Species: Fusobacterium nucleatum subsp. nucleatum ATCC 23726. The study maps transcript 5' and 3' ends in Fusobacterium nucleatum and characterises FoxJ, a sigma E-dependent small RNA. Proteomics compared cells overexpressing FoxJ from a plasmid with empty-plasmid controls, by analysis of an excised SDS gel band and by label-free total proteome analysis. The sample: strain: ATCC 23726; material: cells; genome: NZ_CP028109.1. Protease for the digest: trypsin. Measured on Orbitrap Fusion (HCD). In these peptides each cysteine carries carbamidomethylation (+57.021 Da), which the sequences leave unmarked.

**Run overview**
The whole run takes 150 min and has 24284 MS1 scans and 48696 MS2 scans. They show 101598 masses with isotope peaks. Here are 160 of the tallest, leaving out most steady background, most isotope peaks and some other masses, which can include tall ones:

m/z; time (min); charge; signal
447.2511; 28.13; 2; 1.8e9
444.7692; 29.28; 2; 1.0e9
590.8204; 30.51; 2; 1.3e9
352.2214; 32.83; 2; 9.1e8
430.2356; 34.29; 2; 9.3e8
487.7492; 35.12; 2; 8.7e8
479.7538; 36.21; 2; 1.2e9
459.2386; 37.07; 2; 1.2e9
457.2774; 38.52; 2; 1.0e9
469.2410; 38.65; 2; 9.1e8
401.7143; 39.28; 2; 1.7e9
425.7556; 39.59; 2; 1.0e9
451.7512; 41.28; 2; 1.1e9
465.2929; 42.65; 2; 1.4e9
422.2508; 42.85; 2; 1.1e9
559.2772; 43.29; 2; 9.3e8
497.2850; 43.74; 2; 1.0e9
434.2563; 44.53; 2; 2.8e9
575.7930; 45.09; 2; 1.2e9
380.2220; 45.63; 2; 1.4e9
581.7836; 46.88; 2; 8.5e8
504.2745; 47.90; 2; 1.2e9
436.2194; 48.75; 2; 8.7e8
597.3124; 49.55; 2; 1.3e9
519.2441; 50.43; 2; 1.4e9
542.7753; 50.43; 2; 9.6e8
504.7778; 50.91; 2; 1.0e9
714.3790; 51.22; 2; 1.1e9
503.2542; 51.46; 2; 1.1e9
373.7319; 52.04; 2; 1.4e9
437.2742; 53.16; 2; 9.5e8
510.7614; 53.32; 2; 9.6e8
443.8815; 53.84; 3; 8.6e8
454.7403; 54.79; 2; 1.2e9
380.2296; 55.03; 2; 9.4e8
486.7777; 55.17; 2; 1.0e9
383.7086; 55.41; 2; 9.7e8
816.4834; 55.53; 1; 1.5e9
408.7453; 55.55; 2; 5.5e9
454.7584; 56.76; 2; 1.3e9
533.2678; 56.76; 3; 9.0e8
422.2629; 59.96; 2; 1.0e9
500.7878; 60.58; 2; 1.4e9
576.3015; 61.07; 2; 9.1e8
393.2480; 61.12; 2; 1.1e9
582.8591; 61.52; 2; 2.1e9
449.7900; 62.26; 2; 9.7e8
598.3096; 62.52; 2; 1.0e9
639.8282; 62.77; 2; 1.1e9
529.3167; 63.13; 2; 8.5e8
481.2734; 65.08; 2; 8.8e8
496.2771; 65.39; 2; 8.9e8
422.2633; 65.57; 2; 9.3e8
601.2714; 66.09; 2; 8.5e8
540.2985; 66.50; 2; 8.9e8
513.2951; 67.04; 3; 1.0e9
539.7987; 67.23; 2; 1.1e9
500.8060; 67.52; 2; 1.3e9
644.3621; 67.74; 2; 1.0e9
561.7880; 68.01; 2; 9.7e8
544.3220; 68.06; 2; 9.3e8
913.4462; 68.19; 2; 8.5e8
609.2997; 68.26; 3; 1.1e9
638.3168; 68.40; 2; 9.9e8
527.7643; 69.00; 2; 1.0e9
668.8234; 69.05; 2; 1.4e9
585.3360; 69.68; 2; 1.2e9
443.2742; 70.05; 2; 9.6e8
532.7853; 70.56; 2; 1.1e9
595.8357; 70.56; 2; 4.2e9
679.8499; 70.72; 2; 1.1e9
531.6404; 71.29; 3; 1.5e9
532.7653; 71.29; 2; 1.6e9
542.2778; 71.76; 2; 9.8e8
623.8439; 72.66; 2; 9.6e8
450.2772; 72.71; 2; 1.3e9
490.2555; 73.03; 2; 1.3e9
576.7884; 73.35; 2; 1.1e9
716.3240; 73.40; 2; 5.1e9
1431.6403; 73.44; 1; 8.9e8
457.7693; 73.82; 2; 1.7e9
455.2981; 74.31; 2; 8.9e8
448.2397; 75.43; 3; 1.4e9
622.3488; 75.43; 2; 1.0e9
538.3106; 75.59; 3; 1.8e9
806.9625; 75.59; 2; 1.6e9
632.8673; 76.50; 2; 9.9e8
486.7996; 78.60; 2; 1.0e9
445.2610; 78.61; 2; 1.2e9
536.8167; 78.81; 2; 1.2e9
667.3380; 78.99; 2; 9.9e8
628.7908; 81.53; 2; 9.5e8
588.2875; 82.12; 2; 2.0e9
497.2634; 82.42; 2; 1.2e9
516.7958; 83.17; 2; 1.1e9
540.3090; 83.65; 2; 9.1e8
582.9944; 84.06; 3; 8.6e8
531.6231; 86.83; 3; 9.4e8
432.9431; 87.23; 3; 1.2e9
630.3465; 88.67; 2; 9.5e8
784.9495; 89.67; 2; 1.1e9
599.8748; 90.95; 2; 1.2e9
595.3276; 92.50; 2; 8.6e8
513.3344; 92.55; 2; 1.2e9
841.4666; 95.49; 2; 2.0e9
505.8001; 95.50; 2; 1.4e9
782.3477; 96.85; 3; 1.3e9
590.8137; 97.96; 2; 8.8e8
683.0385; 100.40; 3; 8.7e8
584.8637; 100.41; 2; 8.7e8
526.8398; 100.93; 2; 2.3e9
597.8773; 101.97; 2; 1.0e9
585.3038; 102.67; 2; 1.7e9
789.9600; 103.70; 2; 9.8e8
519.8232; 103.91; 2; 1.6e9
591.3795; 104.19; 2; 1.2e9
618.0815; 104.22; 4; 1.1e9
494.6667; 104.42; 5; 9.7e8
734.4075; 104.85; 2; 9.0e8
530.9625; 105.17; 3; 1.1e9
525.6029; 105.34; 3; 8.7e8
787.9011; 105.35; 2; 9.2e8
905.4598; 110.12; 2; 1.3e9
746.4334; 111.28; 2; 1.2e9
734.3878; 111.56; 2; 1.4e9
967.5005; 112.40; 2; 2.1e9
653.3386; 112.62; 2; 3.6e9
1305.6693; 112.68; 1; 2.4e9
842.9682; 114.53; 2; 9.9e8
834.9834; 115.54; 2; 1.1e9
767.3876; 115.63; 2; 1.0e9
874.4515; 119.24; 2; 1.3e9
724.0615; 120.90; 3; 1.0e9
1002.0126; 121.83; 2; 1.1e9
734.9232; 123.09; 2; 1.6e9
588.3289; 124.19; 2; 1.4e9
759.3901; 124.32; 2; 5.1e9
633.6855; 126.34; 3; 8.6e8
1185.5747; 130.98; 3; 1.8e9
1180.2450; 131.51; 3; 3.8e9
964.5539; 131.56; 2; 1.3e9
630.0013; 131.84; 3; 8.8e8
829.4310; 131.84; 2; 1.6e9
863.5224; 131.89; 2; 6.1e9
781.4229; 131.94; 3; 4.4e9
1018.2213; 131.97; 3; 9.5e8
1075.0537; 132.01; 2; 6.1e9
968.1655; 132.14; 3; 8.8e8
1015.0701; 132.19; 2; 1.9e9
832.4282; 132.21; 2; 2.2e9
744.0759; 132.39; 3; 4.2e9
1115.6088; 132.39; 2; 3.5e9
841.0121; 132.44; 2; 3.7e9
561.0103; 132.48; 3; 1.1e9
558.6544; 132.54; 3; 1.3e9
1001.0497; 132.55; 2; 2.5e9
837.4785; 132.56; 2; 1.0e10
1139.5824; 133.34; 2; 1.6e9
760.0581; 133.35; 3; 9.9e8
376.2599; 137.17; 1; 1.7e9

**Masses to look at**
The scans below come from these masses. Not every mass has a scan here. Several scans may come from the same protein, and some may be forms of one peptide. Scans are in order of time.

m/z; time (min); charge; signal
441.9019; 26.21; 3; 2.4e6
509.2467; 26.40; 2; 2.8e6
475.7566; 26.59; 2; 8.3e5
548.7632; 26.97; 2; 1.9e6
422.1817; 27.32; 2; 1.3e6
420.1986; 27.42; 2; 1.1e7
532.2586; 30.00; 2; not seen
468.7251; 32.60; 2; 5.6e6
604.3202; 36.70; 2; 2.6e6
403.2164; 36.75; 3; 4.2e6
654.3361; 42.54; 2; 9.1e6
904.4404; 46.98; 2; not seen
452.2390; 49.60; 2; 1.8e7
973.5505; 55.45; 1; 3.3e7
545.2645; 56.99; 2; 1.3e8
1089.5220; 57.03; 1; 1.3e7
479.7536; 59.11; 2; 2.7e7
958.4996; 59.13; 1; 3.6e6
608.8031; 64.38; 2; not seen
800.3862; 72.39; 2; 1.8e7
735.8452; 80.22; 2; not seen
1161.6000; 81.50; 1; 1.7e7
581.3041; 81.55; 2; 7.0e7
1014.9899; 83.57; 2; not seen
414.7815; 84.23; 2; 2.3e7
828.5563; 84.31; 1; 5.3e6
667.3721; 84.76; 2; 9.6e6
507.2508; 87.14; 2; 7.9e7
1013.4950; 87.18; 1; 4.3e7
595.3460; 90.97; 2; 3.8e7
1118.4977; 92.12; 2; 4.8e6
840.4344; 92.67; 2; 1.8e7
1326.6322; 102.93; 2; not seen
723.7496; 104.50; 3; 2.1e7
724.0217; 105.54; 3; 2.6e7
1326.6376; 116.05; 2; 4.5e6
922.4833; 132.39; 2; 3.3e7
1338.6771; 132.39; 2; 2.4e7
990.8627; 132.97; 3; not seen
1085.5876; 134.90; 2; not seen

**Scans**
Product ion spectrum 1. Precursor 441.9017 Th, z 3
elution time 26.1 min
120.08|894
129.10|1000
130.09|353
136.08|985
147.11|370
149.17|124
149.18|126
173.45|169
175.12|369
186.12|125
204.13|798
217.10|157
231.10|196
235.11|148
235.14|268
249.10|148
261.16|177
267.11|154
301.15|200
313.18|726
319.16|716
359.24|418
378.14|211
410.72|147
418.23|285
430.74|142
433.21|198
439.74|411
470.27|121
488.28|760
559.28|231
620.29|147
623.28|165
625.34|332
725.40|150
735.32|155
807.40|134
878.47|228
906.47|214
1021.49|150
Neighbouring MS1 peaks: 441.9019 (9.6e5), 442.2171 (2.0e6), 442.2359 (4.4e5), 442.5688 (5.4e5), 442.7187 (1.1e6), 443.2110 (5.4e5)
Assigned peaks: 147.11 is y1 +K | 204.13 is y2 +G | 319.16 is y3 +D | 418.23 is y4 +V | 906.47 is b7 | 129.10 is y1-18 | 130.09 is y1-17 | 186.12 is y2-18 | 301.15 is y3-18 | 725.40 is b6-18 | 878.47 is a7 | 231.10 is int. ET | 136.08 is imm(Y)
Peptide call: VKREETYVDGK (0.90)
From: MORN repeat protein (HMPREF0397_1486, D5RE51) (or a close relative)

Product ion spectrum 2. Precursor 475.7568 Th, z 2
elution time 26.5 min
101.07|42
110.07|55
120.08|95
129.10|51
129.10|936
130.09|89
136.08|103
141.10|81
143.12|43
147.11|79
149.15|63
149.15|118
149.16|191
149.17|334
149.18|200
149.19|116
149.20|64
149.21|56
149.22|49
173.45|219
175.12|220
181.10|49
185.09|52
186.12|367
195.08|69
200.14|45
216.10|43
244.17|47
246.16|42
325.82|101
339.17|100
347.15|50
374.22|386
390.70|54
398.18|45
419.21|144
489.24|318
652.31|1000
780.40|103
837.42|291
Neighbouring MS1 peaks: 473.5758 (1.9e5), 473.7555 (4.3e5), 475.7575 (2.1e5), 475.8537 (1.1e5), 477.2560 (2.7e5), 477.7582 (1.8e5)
Assigned peaks: 175.12 is y1 +R | 246.16 is y2 +A | 374.22 is y3 +Q | 489.24 is y4 +D | 652.31 is y5 +Y | 780.40 is y6 +K | 390.70 is y6(2+) | 837.42 is y7 +G | 419.21 is y7(2+) | 143.12 is a2 | 186.12 is int. GK | 101.07 is imm(Q) | 136.08 is imm(Y)
Peptide call: LGKYDQAR (0.99)
From: Tetratricopeptide repeat protein (HMPREF0397_1026, D5RCU1)

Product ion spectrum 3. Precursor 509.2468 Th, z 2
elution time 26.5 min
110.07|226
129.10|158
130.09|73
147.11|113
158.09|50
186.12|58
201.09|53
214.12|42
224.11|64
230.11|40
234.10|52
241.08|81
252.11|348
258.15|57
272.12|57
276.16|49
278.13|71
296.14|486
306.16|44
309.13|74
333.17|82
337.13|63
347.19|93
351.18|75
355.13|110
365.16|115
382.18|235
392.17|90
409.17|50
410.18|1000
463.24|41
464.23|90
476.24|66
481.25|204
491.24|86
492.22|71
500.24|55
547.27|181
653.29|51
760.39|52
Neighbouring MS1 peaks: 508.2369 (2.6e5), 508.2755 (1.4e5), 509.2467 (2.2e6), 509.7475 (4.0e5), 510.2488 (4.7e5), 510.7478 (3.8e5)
Assigned peaks: 147.11 is y1 +K | 276.16 is y2 +E | 347.19 is y3 +A | 476.24 is y4 +E | 547.27 is y5 +A | 760.39 is y7 +NV | 129.10 is y1-18 | 130.09 is y1-17 | 258.15 is y2-18 | 241.08 is b2-17 | 355.13 is b3-17 | 653.29 is b6-18 | 230.11 is a2 | 500.24 is parent-18(2+) | 272.12 is int. AEA
Peptide call: QENVAEAEK (0.99)
From: Tetratricopeptide repeat protein (HMPREF0397_1026, D5RCU1)

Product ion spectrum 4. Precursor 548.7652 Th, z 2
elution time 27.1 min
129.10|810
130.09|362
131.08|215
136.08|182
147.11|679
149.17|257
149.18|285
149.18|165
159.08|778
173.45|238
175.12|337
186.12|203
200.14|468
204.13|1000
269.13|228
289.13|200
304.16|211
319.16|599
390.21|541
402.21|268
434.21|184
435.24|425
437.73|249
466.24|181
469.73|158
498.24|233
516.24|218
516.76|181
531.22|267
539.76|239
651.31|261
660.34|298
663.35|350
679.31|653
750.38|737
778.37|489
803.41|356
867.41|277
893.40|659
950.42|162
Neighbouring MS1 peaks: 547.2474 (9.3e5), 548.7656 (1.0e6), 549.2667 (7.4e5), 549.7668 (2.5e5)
Relative to scan 1, the neutral mass is about 227.17 Da lighter. Shared peaks include that scan's y1, y2 and y3. Moved by the same mass: scan 1's b7 to 679.31 (b5 here).
Assigned peaks: 147.11 is y1 +K | 204.13 is y2 +G | 319.16 is y3 +D | 516.24 is b4 | 679.31 is b5 +Y | 778.37 is b6 +V | 893.40 is b7 +D | 950.42 is b8 +G | 129.10 is y1-18 | 130.09 is y1-17 | 186.12 is y2-18 | 269.13 is b2-17 | 498.24 is b4-18 | 651.31 is a5 | 750.38 is a6 | 539.76 is parent-18(2+) | 136.08 is imm(Y)
Peptide call: REETYVDGK (0.99)
From: MORN repeat protein (HMPREF0397_1486, D5RE51) (or a close relative)

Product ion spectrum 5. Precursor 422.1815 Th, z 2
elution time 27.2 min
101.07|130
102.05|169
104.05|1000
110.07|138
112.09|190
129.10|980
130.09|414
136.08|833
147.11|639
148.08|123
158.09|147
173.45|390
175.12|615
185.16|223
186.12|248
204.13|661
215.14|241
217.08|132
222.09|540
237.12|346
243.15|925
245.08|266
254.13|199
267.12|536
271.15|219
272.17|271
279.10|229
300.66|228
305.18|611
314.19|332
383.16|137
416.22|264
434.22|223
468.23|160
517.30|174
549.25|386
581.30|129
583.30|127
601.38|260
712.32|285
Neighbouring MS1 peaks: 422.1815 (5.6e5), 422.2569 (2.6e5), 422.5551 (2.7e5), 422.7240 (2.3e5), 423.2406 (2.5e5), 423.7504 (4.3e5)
Assigned peaks: 147.11 is y1 +K | 204.13 is y2 +G | 305.18 is y3 +T | 434.22 is y4 +E | 549.25 is y5 +D | 712.32 is y6 +Y | 129.10 is y1-18 | 130.09 is y1-17 | 186.12 is y2-18 | 416.22 is y4-18 | 267.12 is a2 | 217.08 is int. DE-28 | 245.08 is int. DE | 279.10 is int. YD | 102.05 is imm(E) | 104.05 is imm(M) | 136.08 is imm(Y)
Peptide call: MYDETGK (0.98)
From: MORN repeat protein (HMPREF0397_1486, D5RE51)

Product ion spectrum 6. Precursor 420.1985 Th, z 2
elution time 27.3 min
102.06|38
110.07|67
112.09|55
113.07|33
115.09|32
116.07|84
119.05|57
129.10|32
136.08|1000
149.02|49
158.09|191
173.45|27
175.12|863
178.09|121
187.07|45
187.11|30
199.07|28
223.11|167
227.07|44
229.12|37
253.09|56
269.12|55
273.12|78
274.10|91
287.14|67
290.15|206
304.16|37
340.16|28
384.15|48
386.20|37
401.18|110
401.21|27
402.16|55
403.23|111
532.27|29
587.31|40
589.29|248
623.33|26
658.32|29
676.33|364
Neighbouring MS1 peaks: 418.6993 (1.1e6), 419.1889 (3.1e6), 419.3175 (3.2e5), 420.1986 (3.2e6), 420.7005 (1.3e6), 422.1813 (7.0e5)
Assigned peaks: 175.12 is y1 +R | 304.16 is y2 +E | 403.23 is y3 +V | 532.27 is y4 +E | 589.29 is y5 +G | 676.33 is y6 +S | 158.09 is y1-17 | 287.14 is y2-17 | 386.20 is y3-17 | 658.32 is y6-18 | 223.11 is a2 | 187.07 is int. GE | 229.12 is int. EV | 274.10 is int. SGE | 102.06 is imm(E) | 112.09 is imm(R-17) | 136.08 is imm(Y)
Peptide call: YSGEVER (0.99)
From: MORN repeat protein (HMPREF0397_1486, D5RE51)

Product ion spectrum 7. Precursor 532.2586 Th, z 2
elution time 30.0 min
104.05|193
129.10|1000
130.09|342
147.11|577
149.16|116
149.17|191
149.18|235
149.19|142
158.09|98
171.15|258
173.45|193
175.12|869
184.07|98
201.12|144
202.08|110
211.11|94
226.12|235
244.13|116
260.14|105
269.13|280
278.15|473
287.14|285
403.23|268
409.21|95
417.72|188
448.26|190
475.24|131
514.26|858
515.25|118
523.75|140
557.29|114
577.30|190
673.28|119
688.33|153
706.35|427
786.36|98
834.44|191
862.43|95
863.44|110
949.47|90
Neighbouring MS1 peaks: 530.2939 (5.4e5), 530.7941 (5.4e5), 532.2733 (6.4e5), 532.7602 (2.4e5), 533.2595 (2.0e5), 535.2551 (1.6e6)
Assigned peaks: 147.11 is y1 +K | 278.15 is y2 +M | 448.26 is y4 +GI | 577.30 is y5 +E | 706.35 is y6 +E | 834.44 is y7 +K | 417.72 is y7(2+) | 949.47 is y8 +D | 475.24 is y8(2+) | 673.28 is b6 | 786.36 is b7 +I | 129.10 is y1-18 | 130.09 is y1-17 | 260.14 is y2-18 | 688.33 is y6-18 | 409.21 is y7-17(2+) | 202.08 is a2 | 523.75 is parent-17(2+) | 104.05 is imm(M)
Peptide call: NDKEEGIMK (0.99)
From: MORN repeat protein (HMPREF0397_1486, D5RE51)

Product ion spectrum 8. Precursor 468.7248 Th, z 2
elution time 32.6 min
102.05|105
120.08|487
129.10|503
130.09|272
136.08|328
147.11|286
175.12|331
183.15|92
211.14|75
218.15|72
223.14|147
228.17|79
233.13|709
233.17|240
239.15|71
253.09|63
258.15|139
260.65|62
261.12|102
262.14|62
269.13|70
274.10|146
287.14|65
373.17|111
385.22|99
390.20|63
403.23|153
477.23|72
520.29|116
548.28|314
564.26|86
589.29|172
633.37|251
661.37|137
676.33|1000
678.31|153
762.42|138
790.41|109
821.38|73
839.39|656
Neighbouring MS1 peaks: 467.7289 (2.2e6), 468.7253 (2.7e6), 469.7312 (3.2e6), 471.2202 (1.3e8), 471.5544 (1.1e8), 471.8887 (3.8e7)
Relative to scan 6, the neutral mass is about 97.05 Da heavier. The peaks in common include scan 6's y1, y3, y5 and y6.
Assigned peaks: 175.12 is y1 +R | 403.23 is y3 +VE | 589.29 is y5 +GE | 676.33 is y6 +S | 839.39 is y7 +Y | 261.12 is b2 +PY | 287.14 is y2-17 | 385.22 is y3-18 | 821.38 is y7-18 | 233.13 is a2 | 274.10 is int. SGE | 373.17 is int. SGEV | 102.05 is imm(E) | 136.08 is imm(Y)
Peptide call: PYSGEVER (0.99)
From: MORN repeat protein (HMPREF0397_1486, D5RE51)

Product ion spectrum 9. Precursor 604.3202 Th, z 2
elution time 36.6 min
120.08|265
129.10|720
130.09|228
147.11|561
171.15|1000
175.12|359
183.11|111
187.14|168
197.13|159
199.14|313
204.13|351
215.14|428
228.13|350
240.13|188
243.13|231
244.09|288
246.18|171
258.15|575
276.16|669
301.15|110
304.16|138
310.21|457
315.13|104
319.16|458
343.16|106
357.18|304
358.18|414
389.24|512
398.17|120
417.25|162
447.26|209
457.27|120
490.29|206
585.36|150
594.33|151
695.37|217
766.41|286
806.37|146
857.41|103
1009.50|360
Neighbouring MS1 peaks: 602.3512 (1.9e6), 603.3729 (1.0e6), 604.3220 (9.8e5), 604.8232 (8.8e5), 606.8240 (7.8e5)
Assigned peaks: 147.11 is y1 +K | 204.13 is y2 +G | 319.16 is y3 +N[Deamidated] | 447.26 is y4 +K | 594.33 is y5 +F | 695.37 is y6 +T | 766.41 is y7 +A | 1009.50 is y9 +DQ | 199.14 is b2 +VV | 129.10 is y1-18 | 130.09 is y1-17 | 301.15 is y3-18 | 171.15 is a2 | 315.13 is int. DQA | 343.16 is int. VDQ | 120.08 is imm(F)
Peptide call: VVDQATFKN[Deamidated]GK (0.99)
From: MORN repeat protein (HMPREF0397_1486, D5RE51)

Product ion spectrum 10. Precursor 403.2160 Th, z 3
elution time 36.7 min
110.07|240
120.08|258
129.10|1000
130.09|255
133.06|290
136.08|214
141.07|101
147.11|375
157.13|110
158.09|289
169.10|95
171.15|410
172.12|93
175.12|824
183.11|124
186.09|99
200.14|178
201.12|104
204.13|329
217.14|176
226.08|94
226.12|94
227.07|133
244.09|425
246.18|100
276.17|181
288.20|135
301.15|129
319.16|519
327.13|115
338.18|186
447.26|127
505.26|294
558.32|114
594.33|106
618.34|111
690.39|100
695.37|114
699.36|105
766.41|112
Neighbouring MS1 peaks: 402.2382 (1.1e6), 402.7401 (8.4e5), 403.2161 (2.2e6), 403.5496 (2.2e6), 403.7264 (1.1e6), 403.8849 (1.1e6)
The same neutral mass as scan 9, at another charge and at about the same time. The peaks in common include scan 9's y1, y2, y3, y4, y5, y6 and y7.
Assigned peaks: 147.11 is y1 +K | 204.13 is y2 +G | 319.16 is y3 +N[Deamidated] | 447.26 is y4 +K | 594.33 is y5 +F | 695.37 is y6 +T | 766.41 is y7 +A | 505.26 is y9(2+) +DQ | 129.10 is y1-18 | 130.09 is y1-17 | 301.15 is y3-18 | 171.15 is a2 | 120.08 is imm(F)
Peptide call: VVDQATFKN[Deamidated]GK (0.99)
From: MORN repeat protein (HMPREF0397_1486, D5RE51)

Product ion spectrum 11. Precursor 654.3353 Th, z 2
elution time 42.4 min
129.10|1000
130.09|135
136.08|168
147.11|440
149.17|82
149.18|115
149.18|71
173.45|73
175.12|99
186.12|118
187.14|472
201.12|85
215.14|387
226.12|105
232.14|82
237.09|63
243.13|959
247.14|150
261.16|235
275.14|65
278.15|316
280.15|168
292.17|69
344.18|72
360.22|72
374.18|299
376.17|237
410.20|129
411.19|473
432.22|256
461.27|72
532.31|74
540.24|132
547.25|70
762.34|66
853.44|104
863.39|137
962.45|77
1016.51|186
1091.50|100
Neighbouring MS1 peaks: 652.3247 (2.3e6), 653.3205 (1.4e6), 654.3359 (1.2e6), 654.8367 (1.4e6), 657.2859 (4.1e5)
Assigned peaks: 147.11 is y1 +K | 261.16 is y2 +N | 360.22 is y3 +V | 461.27 is y4 +T | 532.31 is y5 +A | 853.44 is y8 +GTY | 1016.51 is y9 +Y | 292.17 is b2 +KY | 129.10 is y1-18 | 130.09 is y1-17 | 275.14 is b2-17 | 136.08 is imm(Y)
Peptide call: KYYGTYATVNK (0.99)
From: Tetratricopeptide repeat protein (HMPREF0397_1026, D5RCU1)

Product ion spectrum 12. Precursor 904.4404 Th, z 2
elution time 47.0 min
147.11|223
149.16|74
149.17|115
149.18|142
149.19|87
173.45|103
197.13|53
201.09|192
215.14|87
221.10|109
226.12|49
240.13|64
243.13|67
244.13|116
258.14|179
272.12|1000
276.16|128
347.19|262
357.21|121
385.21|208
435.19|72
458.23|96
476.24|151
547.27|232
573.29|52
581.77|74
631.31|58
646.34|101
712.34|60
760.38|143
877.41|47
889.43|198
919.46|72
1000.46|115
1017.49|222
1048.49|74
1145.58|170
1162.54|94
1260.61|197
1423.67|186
Against scan 3, this peptide measures about 790.39 Da heavier. Recurring here: scan 3's y1, y2, y3, y4, y5 and y7.
Assigned peaks: 147.11 is y1 +K | 276.16 is y2 +E | 347.19 is y3 +A | 476.24 is y4 +E | 547.27 is y5 +A | 646.34 is y6 +V | 760.38 is y7 +N | 889.43 is y8 +E | 1017.49 is y9 +Q | 1145.58 is y10 +K | 573.29 is y10(2+) | 1260.61 is y11 +D | 1423.67 is y12 +Y | 712.34 is y12(2+) | 272.12 is b3 +AAE | 385.21 is b4 +I | 919.46 is b8 | 1048.49 is b9 +E | 1162.54 is b10 +N | 581.77 is b10(2+) | 631.31 is b11(2+) +V | 258.14 is y2-18 | 458.23 is y4-18 | 1000.46 is y9-17 | 244.13 is a3 | 357.21 is a4 | 201.09 is int. AE | 215.14 is int. EI-28 | 243.13 is int. EI
Peptide call: AAEIYDKQENVAEAEK (0.99)
From: Tetratricopeptide repeat protein (HMPREF0397_1026, D5RCU1)

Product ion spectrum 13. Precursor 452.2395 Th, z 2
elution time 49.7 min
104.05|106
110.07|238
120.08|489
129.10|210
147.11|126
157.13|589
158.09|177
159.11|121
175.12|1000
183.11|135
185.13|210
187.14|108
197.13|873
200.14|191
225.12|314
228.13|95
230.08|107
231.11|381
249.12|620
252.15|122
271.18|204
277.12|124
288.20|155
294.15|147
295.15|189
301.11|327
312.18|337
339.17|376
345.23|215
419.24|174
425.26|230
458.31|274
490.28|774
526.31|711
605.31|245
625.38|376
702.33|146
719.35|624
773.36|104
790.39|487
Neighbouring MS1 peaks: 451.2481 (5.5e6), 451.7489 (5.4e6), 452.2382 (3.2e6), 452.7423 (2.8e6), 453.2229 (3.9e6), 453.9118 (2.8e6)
Assigned peaks: 175.12 is y1 +R | 288.20 is y2 +L | 419.24 is y3 +M | 490.28 is y4 +A | 605.31 is y5 +D | 719.35 is y6 +N | 790.39 is y7 +A | 185.13 is b2 +LA | 158.09 is y1-17 | 702.33 is y6-17 | 773.36 is y7-17 | 157.13 is a2 | 271.18 is a3 | 230.08 is int. ND | 301.11 is int. AND | 104.05 is imm(M)
Peptide call: LANDAMLR (0.99)
From: Tetratricopeptide repeat protein (HMPREF0397_1026, D5RCU1)

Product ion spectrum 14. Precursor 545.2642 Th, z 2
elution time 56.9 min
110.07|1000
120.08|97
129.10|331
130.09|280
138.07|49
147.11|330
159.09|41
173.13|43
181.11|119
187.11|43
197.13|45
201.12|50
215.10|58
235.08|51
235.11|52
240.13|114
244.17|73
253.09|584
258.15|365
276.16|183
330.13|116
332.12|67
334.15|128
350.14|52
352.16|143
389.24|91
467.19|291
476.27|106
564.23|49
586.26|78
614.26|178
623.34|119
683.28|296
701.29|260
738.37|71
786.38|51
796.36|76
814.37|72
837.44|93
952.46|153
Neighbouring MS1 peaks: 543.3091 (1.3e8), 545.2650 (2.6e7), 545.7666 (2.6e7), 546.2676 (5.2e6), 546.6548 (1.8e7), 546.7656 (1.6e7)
Assigned peaks: 147.11 is y1 +K | 276.16 is y2 +E | 389.24 is y3 +L | 476.27 is y4 +S | 623.34 is y5 +F | 738.37 is y6 +D | 837.44 is y7 +V | 952.46 is y8 +D | 253.09 is b2 +HD | 352.16 is b3 +V | 467.19 is b4 +D | 614.26 is b5 +F | 701.29 is b6 +S | 814.37 is b7 +L | 129.10 is y1-18 | 130.09 is y1-17 | 258.15 is y2-18 | 235.08 is b2-18 | 334.15 is b3-18 | 683.28 is b6-18 | 796.36 is b7-18 | 586.26 is a5 | 786.38 is a7 | 173.13 is int. SL-28 | 187.11 is int. DV-28 | 201.12 is int. SL | 215.10 is int. DV | 235.11 is int. FS | 330.13 is int. DVD | 332.12 is int. DFS-18 | 350.14 is int. DFS | 110.07 is imm(H) | 120.08 is imm(F)
Peptide call: HDVDFSLEK (0.99)
From: Polysaccharide deacetylase (HMPREF0397_1955, D5RFH0)

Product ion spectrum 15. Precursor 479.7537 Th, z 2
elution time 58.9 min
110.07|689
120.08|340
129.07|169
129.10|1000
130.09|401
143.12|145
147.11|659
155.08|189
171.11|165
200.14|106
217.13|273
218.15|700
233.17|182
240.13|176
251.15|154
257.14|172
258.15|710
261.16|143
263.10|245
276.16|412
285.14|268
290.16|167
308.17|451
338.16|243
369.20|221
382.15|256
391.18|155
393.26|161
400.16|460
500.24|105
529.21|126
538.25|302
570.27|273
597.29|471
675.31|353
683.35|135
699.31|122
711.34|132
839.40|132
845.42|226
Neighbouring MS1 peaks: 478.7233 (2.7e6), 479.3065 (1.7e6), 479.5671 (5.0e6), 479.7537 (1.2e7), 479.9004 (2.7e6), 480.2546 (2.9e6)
Assigned peaks: 147.11 is y1 +K | 276.16 is y2 +E | 391.18 is y3 +D | 538.25 is y4 +F | 675.31 is y5 +H | 338.16 is y5(2+) | 845.42 is y7 +GL | 171.11 is b2 +IG | 683.35 is b6 | 129.10 is y1-18 | 130.09 is y1-17 | 258.15 is y2-18 | 143.12 is a2 | 251.15 is int. LH | 257.14 is int. HF-28 | 263.10 is int. FD | 285.14 is int. HF | 308.17 is int. GLH | 400.16 is int. HFD | 529.21 is int. HFDE | 110.07 is imm(H) | 120.08 is imm(F)
Peptide call: IGLHFDEK (0.99)
From: Polysaccharide deacetylase (HMPREF0397_1955, D5RFH0)

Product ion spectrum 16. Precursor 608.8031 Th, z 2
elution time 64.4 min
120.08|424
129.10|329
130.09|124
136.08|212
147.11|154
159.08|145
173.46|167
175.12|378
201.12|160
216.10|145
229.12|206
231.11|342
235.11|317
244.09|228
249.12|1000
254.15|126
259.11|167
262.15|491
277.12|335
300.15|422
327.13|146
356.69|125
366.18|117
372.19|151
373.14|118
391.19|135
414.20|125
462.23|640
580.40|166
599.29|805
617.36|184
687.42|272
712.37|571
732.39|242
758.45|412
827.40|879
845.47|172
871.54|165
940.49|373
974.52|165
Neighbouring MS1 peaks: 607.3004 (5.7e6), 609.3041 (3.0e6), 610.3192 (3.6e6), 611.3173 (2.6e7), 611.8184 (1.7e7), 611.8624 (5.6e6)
Assigned peaks: 175.12 is y1 +R | 262.15 is y2 +S | 391.19 is y3 +E | 462.23 is y4 +A | 599.29 is y5 +H | 300.15 is y5(2+) | 712.37 is y6 +L | 356.69 is y6(2+) | 827.40 is y7 +D | 414.20 is y7(2+) | 940.49 is y8 +I | 277.12 is b2 +EF | 259.11 is b2-18 | 372.19 is b3-18 | 249.12 is a2 | 201.12 is int. ID-28 | 229.12 is int. ID | 366.18 is int. DLH | 120.08 is imm(F)
Peptide call: EFIDLHAESR (0.99)
From: ABC transporter, ATP-binding protein (HMPREF0397_1694, D5REQ9)

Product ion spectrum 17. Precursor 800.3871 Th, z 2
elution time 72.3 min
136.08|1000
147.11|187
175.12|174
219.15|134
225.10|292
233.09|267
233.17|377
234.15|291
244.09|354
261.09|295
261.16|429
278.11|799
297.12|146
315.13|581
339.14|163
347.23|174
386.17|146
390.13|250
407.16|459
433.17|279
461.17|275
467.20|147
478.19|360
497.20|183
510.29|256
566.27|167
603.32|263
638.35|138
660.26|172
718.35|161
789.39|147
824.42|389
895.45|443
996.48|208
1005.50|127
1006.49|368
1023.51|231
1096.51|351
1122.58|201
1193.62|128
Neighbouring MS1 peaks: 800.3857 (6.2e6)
Assigned peaks: 147.11 is y1 +K | 234.15 is y2 +S | 347.23 is y3 +L | 510.29 is y4 +Y | 638.35 is y5 +Q | 824.42 is y7 +GE | 895.45 is y8 +A | 1023.51 is y9 +Q | 1122.58 is y10 +V | 1193.62 is y11 +A | 278.11 is b2 +YN | 407.16 is b3 +E | 478.19 is b4 +A | 1005.50 is y9-18 | 1006.49 is y9-17 | 261.09 is b2-17 | 390.13 is b3-17 | 461.17 is b4-17 | 244.09 is int. NE | 297.12 is int. NEA-18 | 315.13 is int. NEA | 386.17 is int. QAGE | 136.08 is imm(Y)
Peptide call: YNEAVQAGEQYLSK (0.99)
From: Tetratricopeptide repeat protein (HMPREF0397_1026, D5RCU1)

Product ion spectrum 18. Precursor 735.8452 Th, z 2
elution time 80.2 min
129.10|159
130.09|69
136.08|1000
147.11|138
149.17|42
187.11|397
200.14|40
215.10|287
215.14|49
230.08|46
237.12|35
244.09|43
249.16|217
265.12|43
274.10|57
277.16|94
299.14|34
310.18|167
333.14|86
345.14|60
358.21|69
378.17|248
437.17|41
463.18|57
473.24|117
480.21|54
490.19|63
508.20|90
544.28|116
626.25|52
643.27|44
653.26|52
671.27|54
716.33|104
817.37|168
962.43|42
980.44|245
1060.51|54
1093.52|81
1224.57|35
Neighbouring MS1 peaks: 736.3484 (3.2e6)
Assigned peaks: 147.11 is y1 +K | 310.18 is y2 +Y | 473.24 is y3 +Y | 544.28 is y4 +A | 716.33 is y6 +GD | 817.37 is y7 +T | 980.44 is y8 +Y | 1093.52 is y9 +L | 215.10 is b2 +DV | 378.17 is b3 +Y | 129.10 is y1-18 | 130.09 is y1-17 | 962.43 is y8-18 | 187.11 is a2 | 237.12 is int. YT-28 | 244.09 is int. GDA | 249.16 is int. YL-28 | 265.12 is int. YT | 274.10 is int. TGD | 277.16 is int. YL | 345.14 is int. TGDA | 437.17 is int. YTGD | 136.08 is imm(Y)
Peptide call: DVYLYTGDAYYK (0.99)
From: Tetratricopeptide repeat protein (HMPREF0397_1026, D5RCU1)

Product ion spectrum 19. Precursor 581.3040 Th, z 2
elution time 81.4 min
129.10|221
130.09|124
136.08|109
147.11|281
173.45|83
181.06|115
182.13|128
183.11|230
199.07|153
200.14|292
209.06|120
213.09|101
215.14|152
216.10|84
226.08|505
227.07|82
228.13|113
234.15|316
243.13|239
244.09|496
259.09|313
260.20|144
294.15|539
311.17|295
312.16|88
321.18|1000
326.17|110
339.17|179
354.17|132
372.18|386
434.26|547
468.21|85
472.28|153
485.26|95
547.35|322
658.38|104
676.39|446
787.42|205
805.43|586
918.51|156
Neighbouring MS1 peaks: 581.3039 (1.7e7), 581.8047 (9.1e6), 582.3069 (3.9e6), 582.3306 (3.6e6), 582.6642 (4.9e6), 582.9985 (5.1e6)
Assigned peaks: 147.11 is y1 +K | 234.15 is y2 +S | 321.18 is y3 +S | 434.26 is y4 +I | 547.35 is y5 +I | 676.39 is y6 +E | 805.43 is y7 +E | 918.51 is y8 +I | 244.09 is b2 +EN | 129.10 is y1-18 | 130.09 is y1-17 | 658.38 is y6-18 | 787.42 is y7-18 | 226.08 is b2-18 | 227.07 is b2-17 | 339.17 is b3-18 | 468.21 is b4-18 | 216.10 is a2 | 200.14 is int. NI-28 | 215.14 is int. IE-28 | 228.13 is int. NI | 243.13 is int. IE | 259.09 is int. EE | 354.17 is int. IEE-18 | 372.18 is int. IEE | 485.26 is int. IEEI
Peptide call: ENIEEIISSK (0.99)
From: Polysaccharide deacetylase (HMPREF0397_1955, D5RFH0)

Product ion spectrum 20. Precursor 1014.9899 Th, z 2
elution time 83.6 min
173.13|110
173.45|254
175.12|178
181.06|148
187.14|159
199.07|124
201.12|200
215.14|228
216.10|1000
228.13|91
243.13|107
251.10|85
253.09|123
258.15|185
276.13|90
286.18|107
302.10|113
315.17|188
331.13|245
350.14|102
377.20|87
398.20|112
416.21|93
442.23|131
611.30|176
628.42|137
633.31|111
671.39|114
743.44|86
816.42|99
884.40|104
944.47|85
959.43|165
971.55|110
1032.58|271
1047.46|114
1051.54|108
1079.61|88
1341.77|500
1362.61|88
Assigned peaks: none
Peptide call: no confident match

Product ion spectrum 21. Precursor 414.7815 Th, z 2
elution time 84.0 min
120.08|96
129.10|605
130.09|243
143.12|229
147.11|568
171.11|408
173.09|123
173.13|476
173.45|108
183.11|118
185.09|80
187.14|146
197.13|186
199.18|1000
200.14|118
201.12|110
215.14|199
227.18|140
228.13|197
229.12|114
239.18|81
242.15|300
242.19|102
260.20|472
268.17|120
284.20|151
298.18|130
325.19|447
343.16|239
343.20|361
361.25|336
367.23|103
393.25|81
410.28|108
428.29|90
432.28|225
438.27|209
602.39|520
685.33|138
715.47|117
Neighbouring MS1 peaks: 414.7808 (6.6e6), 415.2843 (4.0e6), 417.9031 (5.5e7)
Assigned peaks: 147.11 is y1 +K | 260.20 is y2 +L | 361.25 is y3 +T | 432.28 is y4 +A | 602.39 is y6 +GL | 715.47 is y7 +L | 227.18 is b2 +LL | 284.20 is b3 +G | 129.10 is y1-18 | 130.09 is y1-17 | 242.19 is y2-18 | 199.18 is a2 | 242.15 is int. GLA | 343.20 is int. GLAT
Peptide call: LLGLATLK (0.99)
From: MORN repeat protein (HMPREF0397_1486, D5RE51)

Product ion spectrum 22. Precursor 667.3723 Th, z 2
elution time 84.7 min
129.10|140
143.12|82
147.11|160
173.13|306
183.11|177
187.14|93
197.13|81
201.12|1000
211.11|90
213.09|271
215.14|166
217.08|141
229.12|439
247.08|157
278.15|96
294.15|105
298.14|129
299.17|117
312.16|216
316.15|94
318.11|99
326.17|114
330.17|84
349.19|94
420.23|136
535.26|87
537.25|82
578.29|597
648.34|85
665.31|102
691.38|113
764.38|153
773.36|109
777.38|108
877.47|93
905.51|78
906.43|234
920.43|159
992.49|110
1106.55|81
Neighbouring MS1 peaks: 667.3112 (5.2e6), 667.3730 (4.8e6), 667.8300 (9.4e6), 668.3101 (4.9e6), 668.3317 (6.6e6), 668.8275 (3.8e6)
Assigned peaks: 147.11 is y1 +K | 578.29 is y5 | 691.38 is y6 +L | 905.51 is y8 +TL | 229.12 is b2 +VE | 316.15 is b3 +S | 129.10 is y1-18 | 211.11 is b2-18 | 298.14 is b3-18 | 201.12 is a2 | 312.16 is int. ESI-18 | 330.17 is int. ESI
Peptide call: VESITLLPGYNK (0.99)
From: ABC transporter, ATP-binding protein (HMPREF0397_1694, D5REQ9)
Likely also present: DEPDIVQMAGMK, 2+, precursor 667.31. Ions: 278.15 is y2 | 537.25 is y5 | 665.31 is y6 | 764.38 is y7 | 877.47 is y8 | 992.49 is y9

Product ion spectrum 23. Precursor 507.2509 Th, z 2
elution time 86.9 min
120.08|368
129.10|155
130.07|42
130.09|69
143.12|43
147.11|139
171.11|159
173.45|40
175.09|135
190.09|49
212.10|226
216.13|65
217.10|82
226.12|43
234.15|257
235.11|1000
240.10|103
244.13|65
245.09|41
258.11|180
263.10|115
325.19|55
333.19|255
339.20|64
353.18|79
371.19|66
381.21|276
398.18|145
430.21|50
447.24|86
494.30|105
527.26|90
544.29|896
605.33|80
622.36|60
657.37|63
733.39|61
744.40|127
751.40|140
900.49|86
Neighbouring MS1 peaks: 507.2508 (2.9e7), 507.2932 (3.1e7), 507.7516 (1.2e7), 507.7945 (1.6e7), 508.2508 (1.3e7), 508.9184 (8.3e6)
Assigned peaks: 147.11 is y1 +K | 234.15 is y2 +S | 381.21 is y3 +F | 494.30 is y4 +I | 622.36 is y5 +Q | 751.40 is y6 +E | 263.10 is b2 +DF | 129.10 is y1-18 | 130.09 is y1-17 | 216.13 is y2-18 | 605.33 is y5-17 | 733.39 is y6-18 | 245.09 is b2-18 | 235.11 is a2 | 240.10 is int. EQ-18 | 258.11 is int. EQ | 353.18 is int. EQI-18 | 371.19 is int. EQI | 120.08 is imm(F)
Peptide call: DFEQIFSK (0.99)
From: Polysaccharide deacetylase (HMPREF0397_1955, D5RFH0)
Likely also present: LGVSIPNWK, 2+, precursor 507.29. Ions: 171.11 is b2 | 333.19 is y2 | 447.24 is y3 | 544.29 is y4 | 657.37 is y5 | 744.40 is y6 | 900.49 is y8

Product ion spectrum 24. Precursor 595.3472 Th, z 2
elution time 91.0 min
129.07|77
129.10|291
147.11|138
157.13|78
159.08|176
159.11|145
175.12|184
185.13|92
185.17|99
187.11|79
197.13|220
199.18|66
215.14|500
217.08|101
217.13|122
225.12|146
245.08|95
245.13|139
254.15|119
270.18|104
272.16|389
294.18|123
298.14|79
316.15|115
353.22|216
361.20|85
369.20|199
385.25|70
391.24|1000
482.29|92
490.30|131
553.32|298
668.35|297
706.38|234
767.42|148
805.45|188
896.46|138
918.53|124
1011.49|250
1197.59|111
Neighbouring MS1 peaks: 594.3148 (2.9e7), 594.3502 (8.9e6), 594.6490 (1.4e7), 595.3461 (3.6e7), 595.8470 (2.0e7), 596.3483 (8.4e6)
Assigned peaks: 147.11 is y1 +K | 294.18 is y2 +F | 391.24 is y3 +P | 490.30 is y4 +V | 706.38 is y6 +SE | 805.45 is y7 +V | 918.53 is y8 +L | 159.08 is b2 +TG | 272.16 is b3 +I | 385.25 is b4 +L | 129.10 is y1-18 | 254.15 is b3-18 | 298.14 is int. VSE-18 | 316.15 is int. VSE
Peptide call: TGILVSEVPFK (0.99)
From: MORN repeat protein (HMPREF0397_1486, D5RE51)

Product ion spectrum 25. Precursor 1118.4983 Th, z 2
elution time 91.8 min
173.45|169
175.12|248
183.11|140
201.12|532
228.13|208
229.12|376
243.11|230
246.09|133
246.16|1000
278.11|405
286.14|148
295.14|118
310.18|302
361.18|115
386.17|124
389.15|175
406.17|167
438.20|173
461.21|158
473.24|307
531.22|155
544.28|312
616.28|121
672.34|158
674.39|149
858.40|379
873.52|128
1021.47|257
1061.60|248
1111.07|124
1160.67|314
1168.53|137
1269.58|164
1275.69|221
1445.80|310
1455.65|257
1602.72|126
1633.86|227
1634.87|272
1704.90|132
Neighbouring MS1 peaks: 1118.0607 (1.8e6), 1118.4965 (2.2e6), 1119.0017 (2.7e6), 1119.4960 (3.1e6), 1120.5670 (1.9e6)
Assigned peaks: 310.18 is y2 +YK | 473.24 is y3 +Y | 544.28 is y4 +A | 672.34 is y5 +Q | 858.40 is y7 +GE | 1021.47 is y8 +Y | 1168.53 is y9 +F | 1269.58 is y10 +T | 1455.65 is y12 +GE | 1602.72 is y13 +F | 229.12 is b2 +EV | 616.28 is b5-18 | 201.12 is a2 | 386.17 is int. GEQA | 406.17 is int. YNQ
Peptide call: EVYNQFGETFYGEQAYYK (0.99)
From: Tetratricopeptide repeat protein (HMPREF0397_1026, D5RCU1)

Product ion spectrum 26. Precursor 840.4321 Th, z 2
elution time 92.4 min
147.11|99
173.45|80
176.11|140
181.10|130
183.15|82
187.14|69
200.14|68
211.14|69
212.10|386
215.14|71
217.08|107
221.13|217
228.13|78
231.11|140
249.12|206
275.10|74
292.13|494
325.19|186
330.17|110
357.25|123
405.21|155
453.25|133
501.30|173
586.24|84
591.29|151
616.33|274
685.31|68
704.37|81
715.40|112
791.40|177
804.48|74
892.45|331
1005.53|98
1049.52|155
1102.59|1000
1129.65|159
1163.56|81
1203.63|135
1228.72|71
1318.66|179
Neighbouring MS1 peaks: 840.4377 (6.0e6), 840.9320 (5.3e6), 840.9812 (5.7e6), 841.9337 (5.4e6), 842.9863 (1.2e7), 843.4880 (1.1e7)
Assigned peaks: 591.29 is y6 | 704.37 is y7 +L | 791.40 is y8 +S | 892.45 is y9 +T | 1005.53 is y10 +I | 1102.59 is y11 +P | 1203.63 is y12 +T | 1318.66 is y13 +D | 249.12 is b2 +FT | 231.11 is b2-18 | 221.13 is a2 | 183.15 is int. PI-28 | 187.14 is int. TI-28 | 211.14 is int. PI | 215.14 is int. TI | 217.08 is int. DT | 330.17 is int. TID
Peptide call: FTIDTPITSLSGGQSR (0.99)
From: ABC transporter, ATP-binding protein (HMPREF0397_1694, D5REQ9)

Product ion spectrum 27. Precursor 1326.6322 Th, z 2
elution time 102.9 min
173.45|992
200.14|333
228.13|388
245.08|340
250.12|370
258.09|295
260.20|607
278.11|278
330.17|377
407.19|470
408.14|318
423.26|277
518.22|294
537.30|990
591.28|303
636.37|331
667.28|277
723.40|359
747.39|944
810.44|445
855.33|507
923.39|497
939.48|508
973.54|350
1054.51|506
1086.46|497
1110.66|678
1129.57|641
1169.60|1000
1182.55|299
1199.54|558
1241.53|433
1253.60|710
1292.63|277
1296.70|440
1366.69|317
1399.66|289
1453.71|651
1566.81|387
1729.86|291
Assigned peaks: 260.20 is y2 +LK | 423.26 is y3 +Y | 537.30 is y4 +N | 636.37 is y5 +V | 723.40 is y6 +S | 810.44 is y7 +S | 939.48 is y8 +E | 1054.51 is y9 +D | 1253.60 is y11 +AQ | 1366.69 is y12 +L | 1453.71 is y13 +S | 1566.81 is y14 +L | 1729.86 is y15 +Y | 407.19 is b3 +KYD | 667.28 is b5 +EM | 923.39 is b7 +QQ | 1086.46 is b8 +Y | 1199.54 is b9 +L | 1399.66 is b11 +SL | 518.22 is b4-18 | 245.08 is int. DE | 250.12 is int. NY-28 | 278.11 is int. NY | 408.14 is int. YDE
Peptide call: KYDEMQQYLSLAQDESSVNYLK (0.99)
From: Tetratricopeptide repeat protein (HMPREF0397_1026, D5RCU1)

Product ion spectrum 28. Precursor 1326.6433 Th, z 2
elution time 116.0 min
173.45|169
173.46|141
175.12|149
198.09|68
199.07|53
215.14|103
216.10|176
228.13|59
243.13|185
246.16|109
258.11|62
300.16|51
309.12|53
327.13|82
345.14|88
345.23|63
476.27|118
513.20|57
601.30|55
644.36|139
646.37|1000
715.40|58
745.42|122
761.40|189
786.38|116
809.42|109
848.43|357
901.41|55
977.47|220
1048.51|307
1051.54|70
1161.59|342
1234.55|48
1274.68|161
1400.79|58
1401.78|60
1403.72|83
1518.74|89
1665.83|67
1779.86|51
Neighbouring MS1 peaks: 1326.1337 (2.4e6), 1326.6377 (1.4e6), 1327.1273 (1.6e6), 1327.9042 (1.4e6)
Assigned peaks: none
Peptide call: no peptide assigned
A peptide near this m/z would explain some peaks: IESQEGLDNFDEILAESDGIMVAR, 2+, precursor 1326.13. Ions: 175.12 is y1 | 243.13 is b2 | 246.16 is y2 | 345.23 is y3 | 476.27 is y4 | 646.37 is y6 | 761.40 is y7 | 848.43 is y8 | 977.47 is y9 | 1048.51 is y10 | 1161.59 is y11 | 1274.68 is y12 | 1403.72 is y13 | 1518.74 is y14 | 1779.86 is y16

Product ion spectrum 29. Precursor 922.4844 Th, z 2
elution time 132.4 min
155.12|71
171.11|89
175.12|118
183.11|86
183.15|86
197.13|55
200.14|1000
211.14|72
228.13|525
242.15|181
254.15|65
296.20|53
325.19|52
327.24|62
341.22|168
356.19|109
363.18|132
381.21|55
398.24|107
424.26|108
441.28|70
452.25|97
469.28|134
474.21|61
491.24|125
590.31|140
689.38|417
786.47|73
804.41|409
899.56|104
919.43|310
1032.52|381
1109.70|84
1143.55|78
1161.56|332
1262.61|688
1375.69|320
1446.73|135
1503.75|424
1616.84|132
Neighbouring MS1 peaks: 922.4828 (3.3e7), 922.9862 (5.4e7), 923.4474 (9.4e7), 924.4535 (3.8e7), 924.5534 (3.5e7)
Assigned peaks: 175.12 is y1 +R | 363.18 is y3 +GM | 491.24 is y4 +Q | 590.31 is y5 +V | 689.38 is y6 +V | 804.41 is y7 +D | 919.43 is y8 +D | 1032.52 is y9 +L | 1161.56 is y10 +E | 1262.61 is y11 +T | 1375.69 is y12 +L | 1446.73 is y13 +A | 1503.75 is y14 +G | 1616.84 is y15 +L | 228.13 is b2 +NI | 341.22 is b3 +L | 398.24 is b4 +G | 469.28 is b5 +A | 474.21 is y4-17 | 1143.55 is y10-18 | 381.21 is b4-17 | 452.25 is b5-17 | 200.14 is a2 | 441.28 is a5 | 171.11 is int. LG | 242.15 is int. LGA
Peptide call: NILGALTELDDVVQGMR (0.99)
From: ABC transporter, ATP-binding protein (HMPREF0397_1694, D5REQ9)

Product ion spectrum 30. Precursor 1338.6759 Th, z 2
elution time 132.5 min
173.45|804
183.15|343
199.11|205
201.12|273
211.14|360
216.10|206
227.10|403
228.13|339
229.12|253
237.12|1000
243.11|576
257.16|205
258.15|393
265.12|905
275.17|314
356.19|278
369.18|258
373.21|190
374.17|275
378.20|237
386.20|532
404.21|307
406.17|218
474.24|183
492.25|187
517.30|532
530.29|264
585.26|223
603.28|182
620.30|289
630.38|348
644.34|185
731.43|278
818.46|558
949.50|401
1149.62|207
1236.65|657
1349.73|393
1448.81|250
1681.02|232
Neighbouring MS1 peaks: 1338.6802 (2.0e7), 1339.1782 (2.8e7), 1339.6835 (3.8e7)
Assigned peaks: 275.17 is y2 +QK | 404.21 is y3 +E | 517.30 is y4 +L | 630.38 is y5 +L | 731.43 is y6 +T | 818.46 is y7 +S | 949.50 is y8 +M | 1149.62 is y10 +SL | 1236.65 is y11 +S | 1349.73 is y12 +I | 1448.81 is y13 +V | 265.12 is b2 +TY | 378.20 is b3 +L | 492.25 is b4 +N | 620.30 is b5 +Q | 257.16 is y2-18 | 258.15 is y2-17 | 386.20 is y3-18 | 474.24 is b4-18 | 603.28 is b5-17 | 237.12 is a2 | 201.12 is int. IS | 216.10 is int. TN | 228.13 is int. LN | 229.12 is int. EV | 243.11 is int. NQ | 356.19 is int. LNQ | 406.17 is int. NQY
Peptide call: TYLNQYTNTEVISSLMSTLLEQK (0.99)
From: Tetratricopeptide repeat protein (HMPREF0397_1026, D5RCU1)

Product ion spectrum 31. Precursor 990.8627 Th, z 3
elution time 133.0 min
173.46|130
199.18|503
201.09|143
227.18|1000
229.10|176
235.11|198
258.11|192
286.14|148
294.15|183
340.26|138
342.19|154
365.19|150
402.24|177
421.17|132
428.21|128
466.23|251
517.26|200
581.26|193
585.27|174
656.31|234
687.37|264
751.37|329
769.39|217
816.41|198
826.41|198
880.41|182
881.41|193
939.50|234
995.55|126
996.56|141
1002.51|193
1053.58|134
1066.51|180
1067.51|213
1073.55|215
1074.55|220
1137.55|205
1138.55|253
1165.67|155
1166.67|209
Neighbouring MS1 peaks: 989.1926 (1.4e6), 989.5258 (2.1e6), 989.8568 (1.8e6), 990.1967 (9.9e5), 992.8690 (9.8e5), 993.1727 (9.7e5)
Assigned peaks: none
Peptide call: no reliable match

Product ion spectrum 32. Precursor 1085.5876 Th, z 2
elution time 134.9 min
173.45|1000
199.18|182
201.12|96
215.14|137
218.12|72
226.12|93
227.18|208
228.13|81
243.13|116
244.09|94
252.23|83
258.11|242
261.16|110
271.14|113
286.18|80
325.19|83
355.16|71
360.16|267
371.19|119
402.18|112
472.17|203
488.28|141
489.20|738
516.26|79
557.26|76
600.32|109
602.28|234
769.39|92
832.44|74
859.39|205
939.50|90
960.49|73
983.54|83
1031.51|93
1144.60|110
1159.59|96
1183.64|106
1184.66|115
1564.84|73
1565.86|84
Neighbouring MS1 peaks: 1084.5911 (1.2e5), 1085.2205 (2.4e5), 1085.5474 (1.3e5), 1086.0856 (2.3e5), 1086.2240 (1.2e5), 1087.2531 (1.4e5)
Assigned peaks: none
Peptide call: unknown

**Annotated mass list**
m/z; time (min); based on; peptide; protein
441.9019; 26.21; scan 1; VKREETYVDGK; MORN repeat protein (D5RE51) (or a close relative)
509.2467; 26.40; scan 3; QENVAEAEK; Tetratricopeptide repeat protein (D5RCU1)
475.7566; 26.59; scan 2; LGKYDQAR; Tetratricopeptide repeat protein (D5RCU1)
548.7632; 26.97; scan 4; REETYVDGK; MORN repeat protein (D5RE51) (or a close relative)
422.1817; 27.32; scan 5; MYDETGK; MORN repeat protein (D5RE51)
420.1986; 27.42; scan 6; YSGEVER; MORN repeat protein (D5RE51)
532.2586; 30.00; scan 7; NDKEEGIMK; MORN repeat protein (D5RE51)
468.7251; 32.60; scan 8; PYSGEVER; MORN repeat protein (D5RE51)
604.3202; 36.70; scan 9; VVDQATFKN[Deamidated]GK; MORN repeat protein (D5RE51)
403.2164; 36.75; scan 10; VVDQATFKN[Deamidated]GK; MORN repeat protein (D5RE51)
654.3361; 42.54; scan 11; KYYGTYATVNK; Tetratricopeptide repeat protein (D5RCU1)
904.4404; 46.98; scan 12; AAEIYDKQENVAEAEK; Tetratricopeptide repeat protein (D5RCU1)
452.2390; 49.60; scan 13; LANDAMLR; Tetratricopeptide repeat protein (D5RCU1)
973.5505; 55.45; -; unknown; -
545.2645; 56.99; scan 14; HDVDFSLEK; Polysaccharide deacetylase (D5RFH0)
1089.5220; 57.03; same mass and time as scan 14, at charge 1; HDVDFSLEK; Polysaccharide deacetylase (D5RFH0)
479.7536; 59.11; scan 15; IGLHFDEK; Polysaccharide deacetylase (D5RFH0)
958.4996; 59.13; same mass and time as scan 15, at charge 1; IGLHFDEK; Polysaccharide deacetylase (D5RFH0)
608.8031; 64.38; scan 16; EFIDLHAESR; ABC transporter, ATP-binding protein (D5REQ9)
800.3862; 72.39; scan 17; YNEAVQAGEQYLSK; Tetratricopeptide repeat protein (D5RCU1)
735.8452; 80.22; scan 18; DVYLYTGDAYYK; Tetratricopeptide repeat protein (D5RCU1)
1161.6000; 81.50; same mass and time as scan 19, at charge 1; ENIEEIISSK; Polysaccharide deacetylase (D5RFH0)
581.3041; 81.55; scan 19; ENIEEIISSK; Polysaccharide deacetylase (D5RFH0)
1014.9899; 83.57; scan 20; unknown; -
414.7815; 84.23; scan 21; LLGLATLK; MORN repeat protein (D5RE51)
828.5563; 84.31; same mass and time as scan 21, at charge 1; LLGLATLK; MORN repeat protein (D5RE51)
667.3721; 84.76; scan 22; VESITLLPGYNK; ABC transporter, ATP-binding protein (D5REQ9)
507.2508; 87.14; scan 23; DFEQIFSK; Polysaccharide deacetylase (D5RFH0)
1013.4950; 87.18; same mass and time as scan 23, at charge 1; DFEQIFSK; Polysaccharide deacetylase (D5RFH0)
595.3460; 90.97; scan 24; TGILVSEVPFK; MORN repeat protein (D5RE51)
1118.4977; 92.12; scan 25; EVYNQFGETFYGEQAYYK; Tetratricopeptide repeat protein (D5RCU1)
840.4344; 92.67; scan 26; FTIDTPITSLSGGQSR; ABC transporter, ATP-binding protein (D5REQ9)
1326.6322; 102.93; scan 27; KYDEMQQYLSLAQDESSVNYLK; Tetratricopeptide repeat protein (D5RCU1)
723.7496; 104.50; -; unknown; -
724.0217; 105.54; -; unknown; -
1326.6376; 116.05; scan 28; unknown; -
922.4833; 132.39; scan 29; NILGALTELDDVVQGMR; ABC transporter, ATP-binding protein (D5REQ9)
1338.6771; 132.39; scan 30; TYLNQYTNTEVISSLMSTLLEQK; Tetratricopeptide repeat protein (D5RCU1)
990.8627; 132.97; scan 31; unknown; -
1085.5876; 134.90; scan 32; unknown; -

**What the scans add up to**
- Scans 1, 4, 5, 6, 7, 8, 9, 10, 21 and 24: 9 peptides of MORN repeat protein (HMPREF0397_1486, D5RE51). These scans cover residues 45-52, 59-66, 83-93, 128-138, 188-196 and 221-238 of its 241 residues. 2 of the peptides could also come from a close relative.
- Scans 2, 3, 11, 12, 13, 17, 18, 25, 27 and 30: 10 peptides of Tetratricopeptide repeat protein (HMPREF0397_1026, D5RCU1). These scans cover residues 442-453, 466-510, 556-569, 593-600, 639-656, 809-819 and 856-879 of its 936 residues.
- Scans 14, 15, 19 and 23: 4 peptides of Polysaccharide deacetylase (HMPREF0397_1955, D5RFH0). These scans cover residues 28-36, 83-90, 165-174 and 220-227 of its 234 residues.
- Scans 16, 22, 26 and 29: 4 peptides of ABC transporter, ATP-binding protein (HMPREF0397_1694, D5REQ9). These scans cover residues 26-37, 123-132, 156-171 and 249-265 of its 283 residues.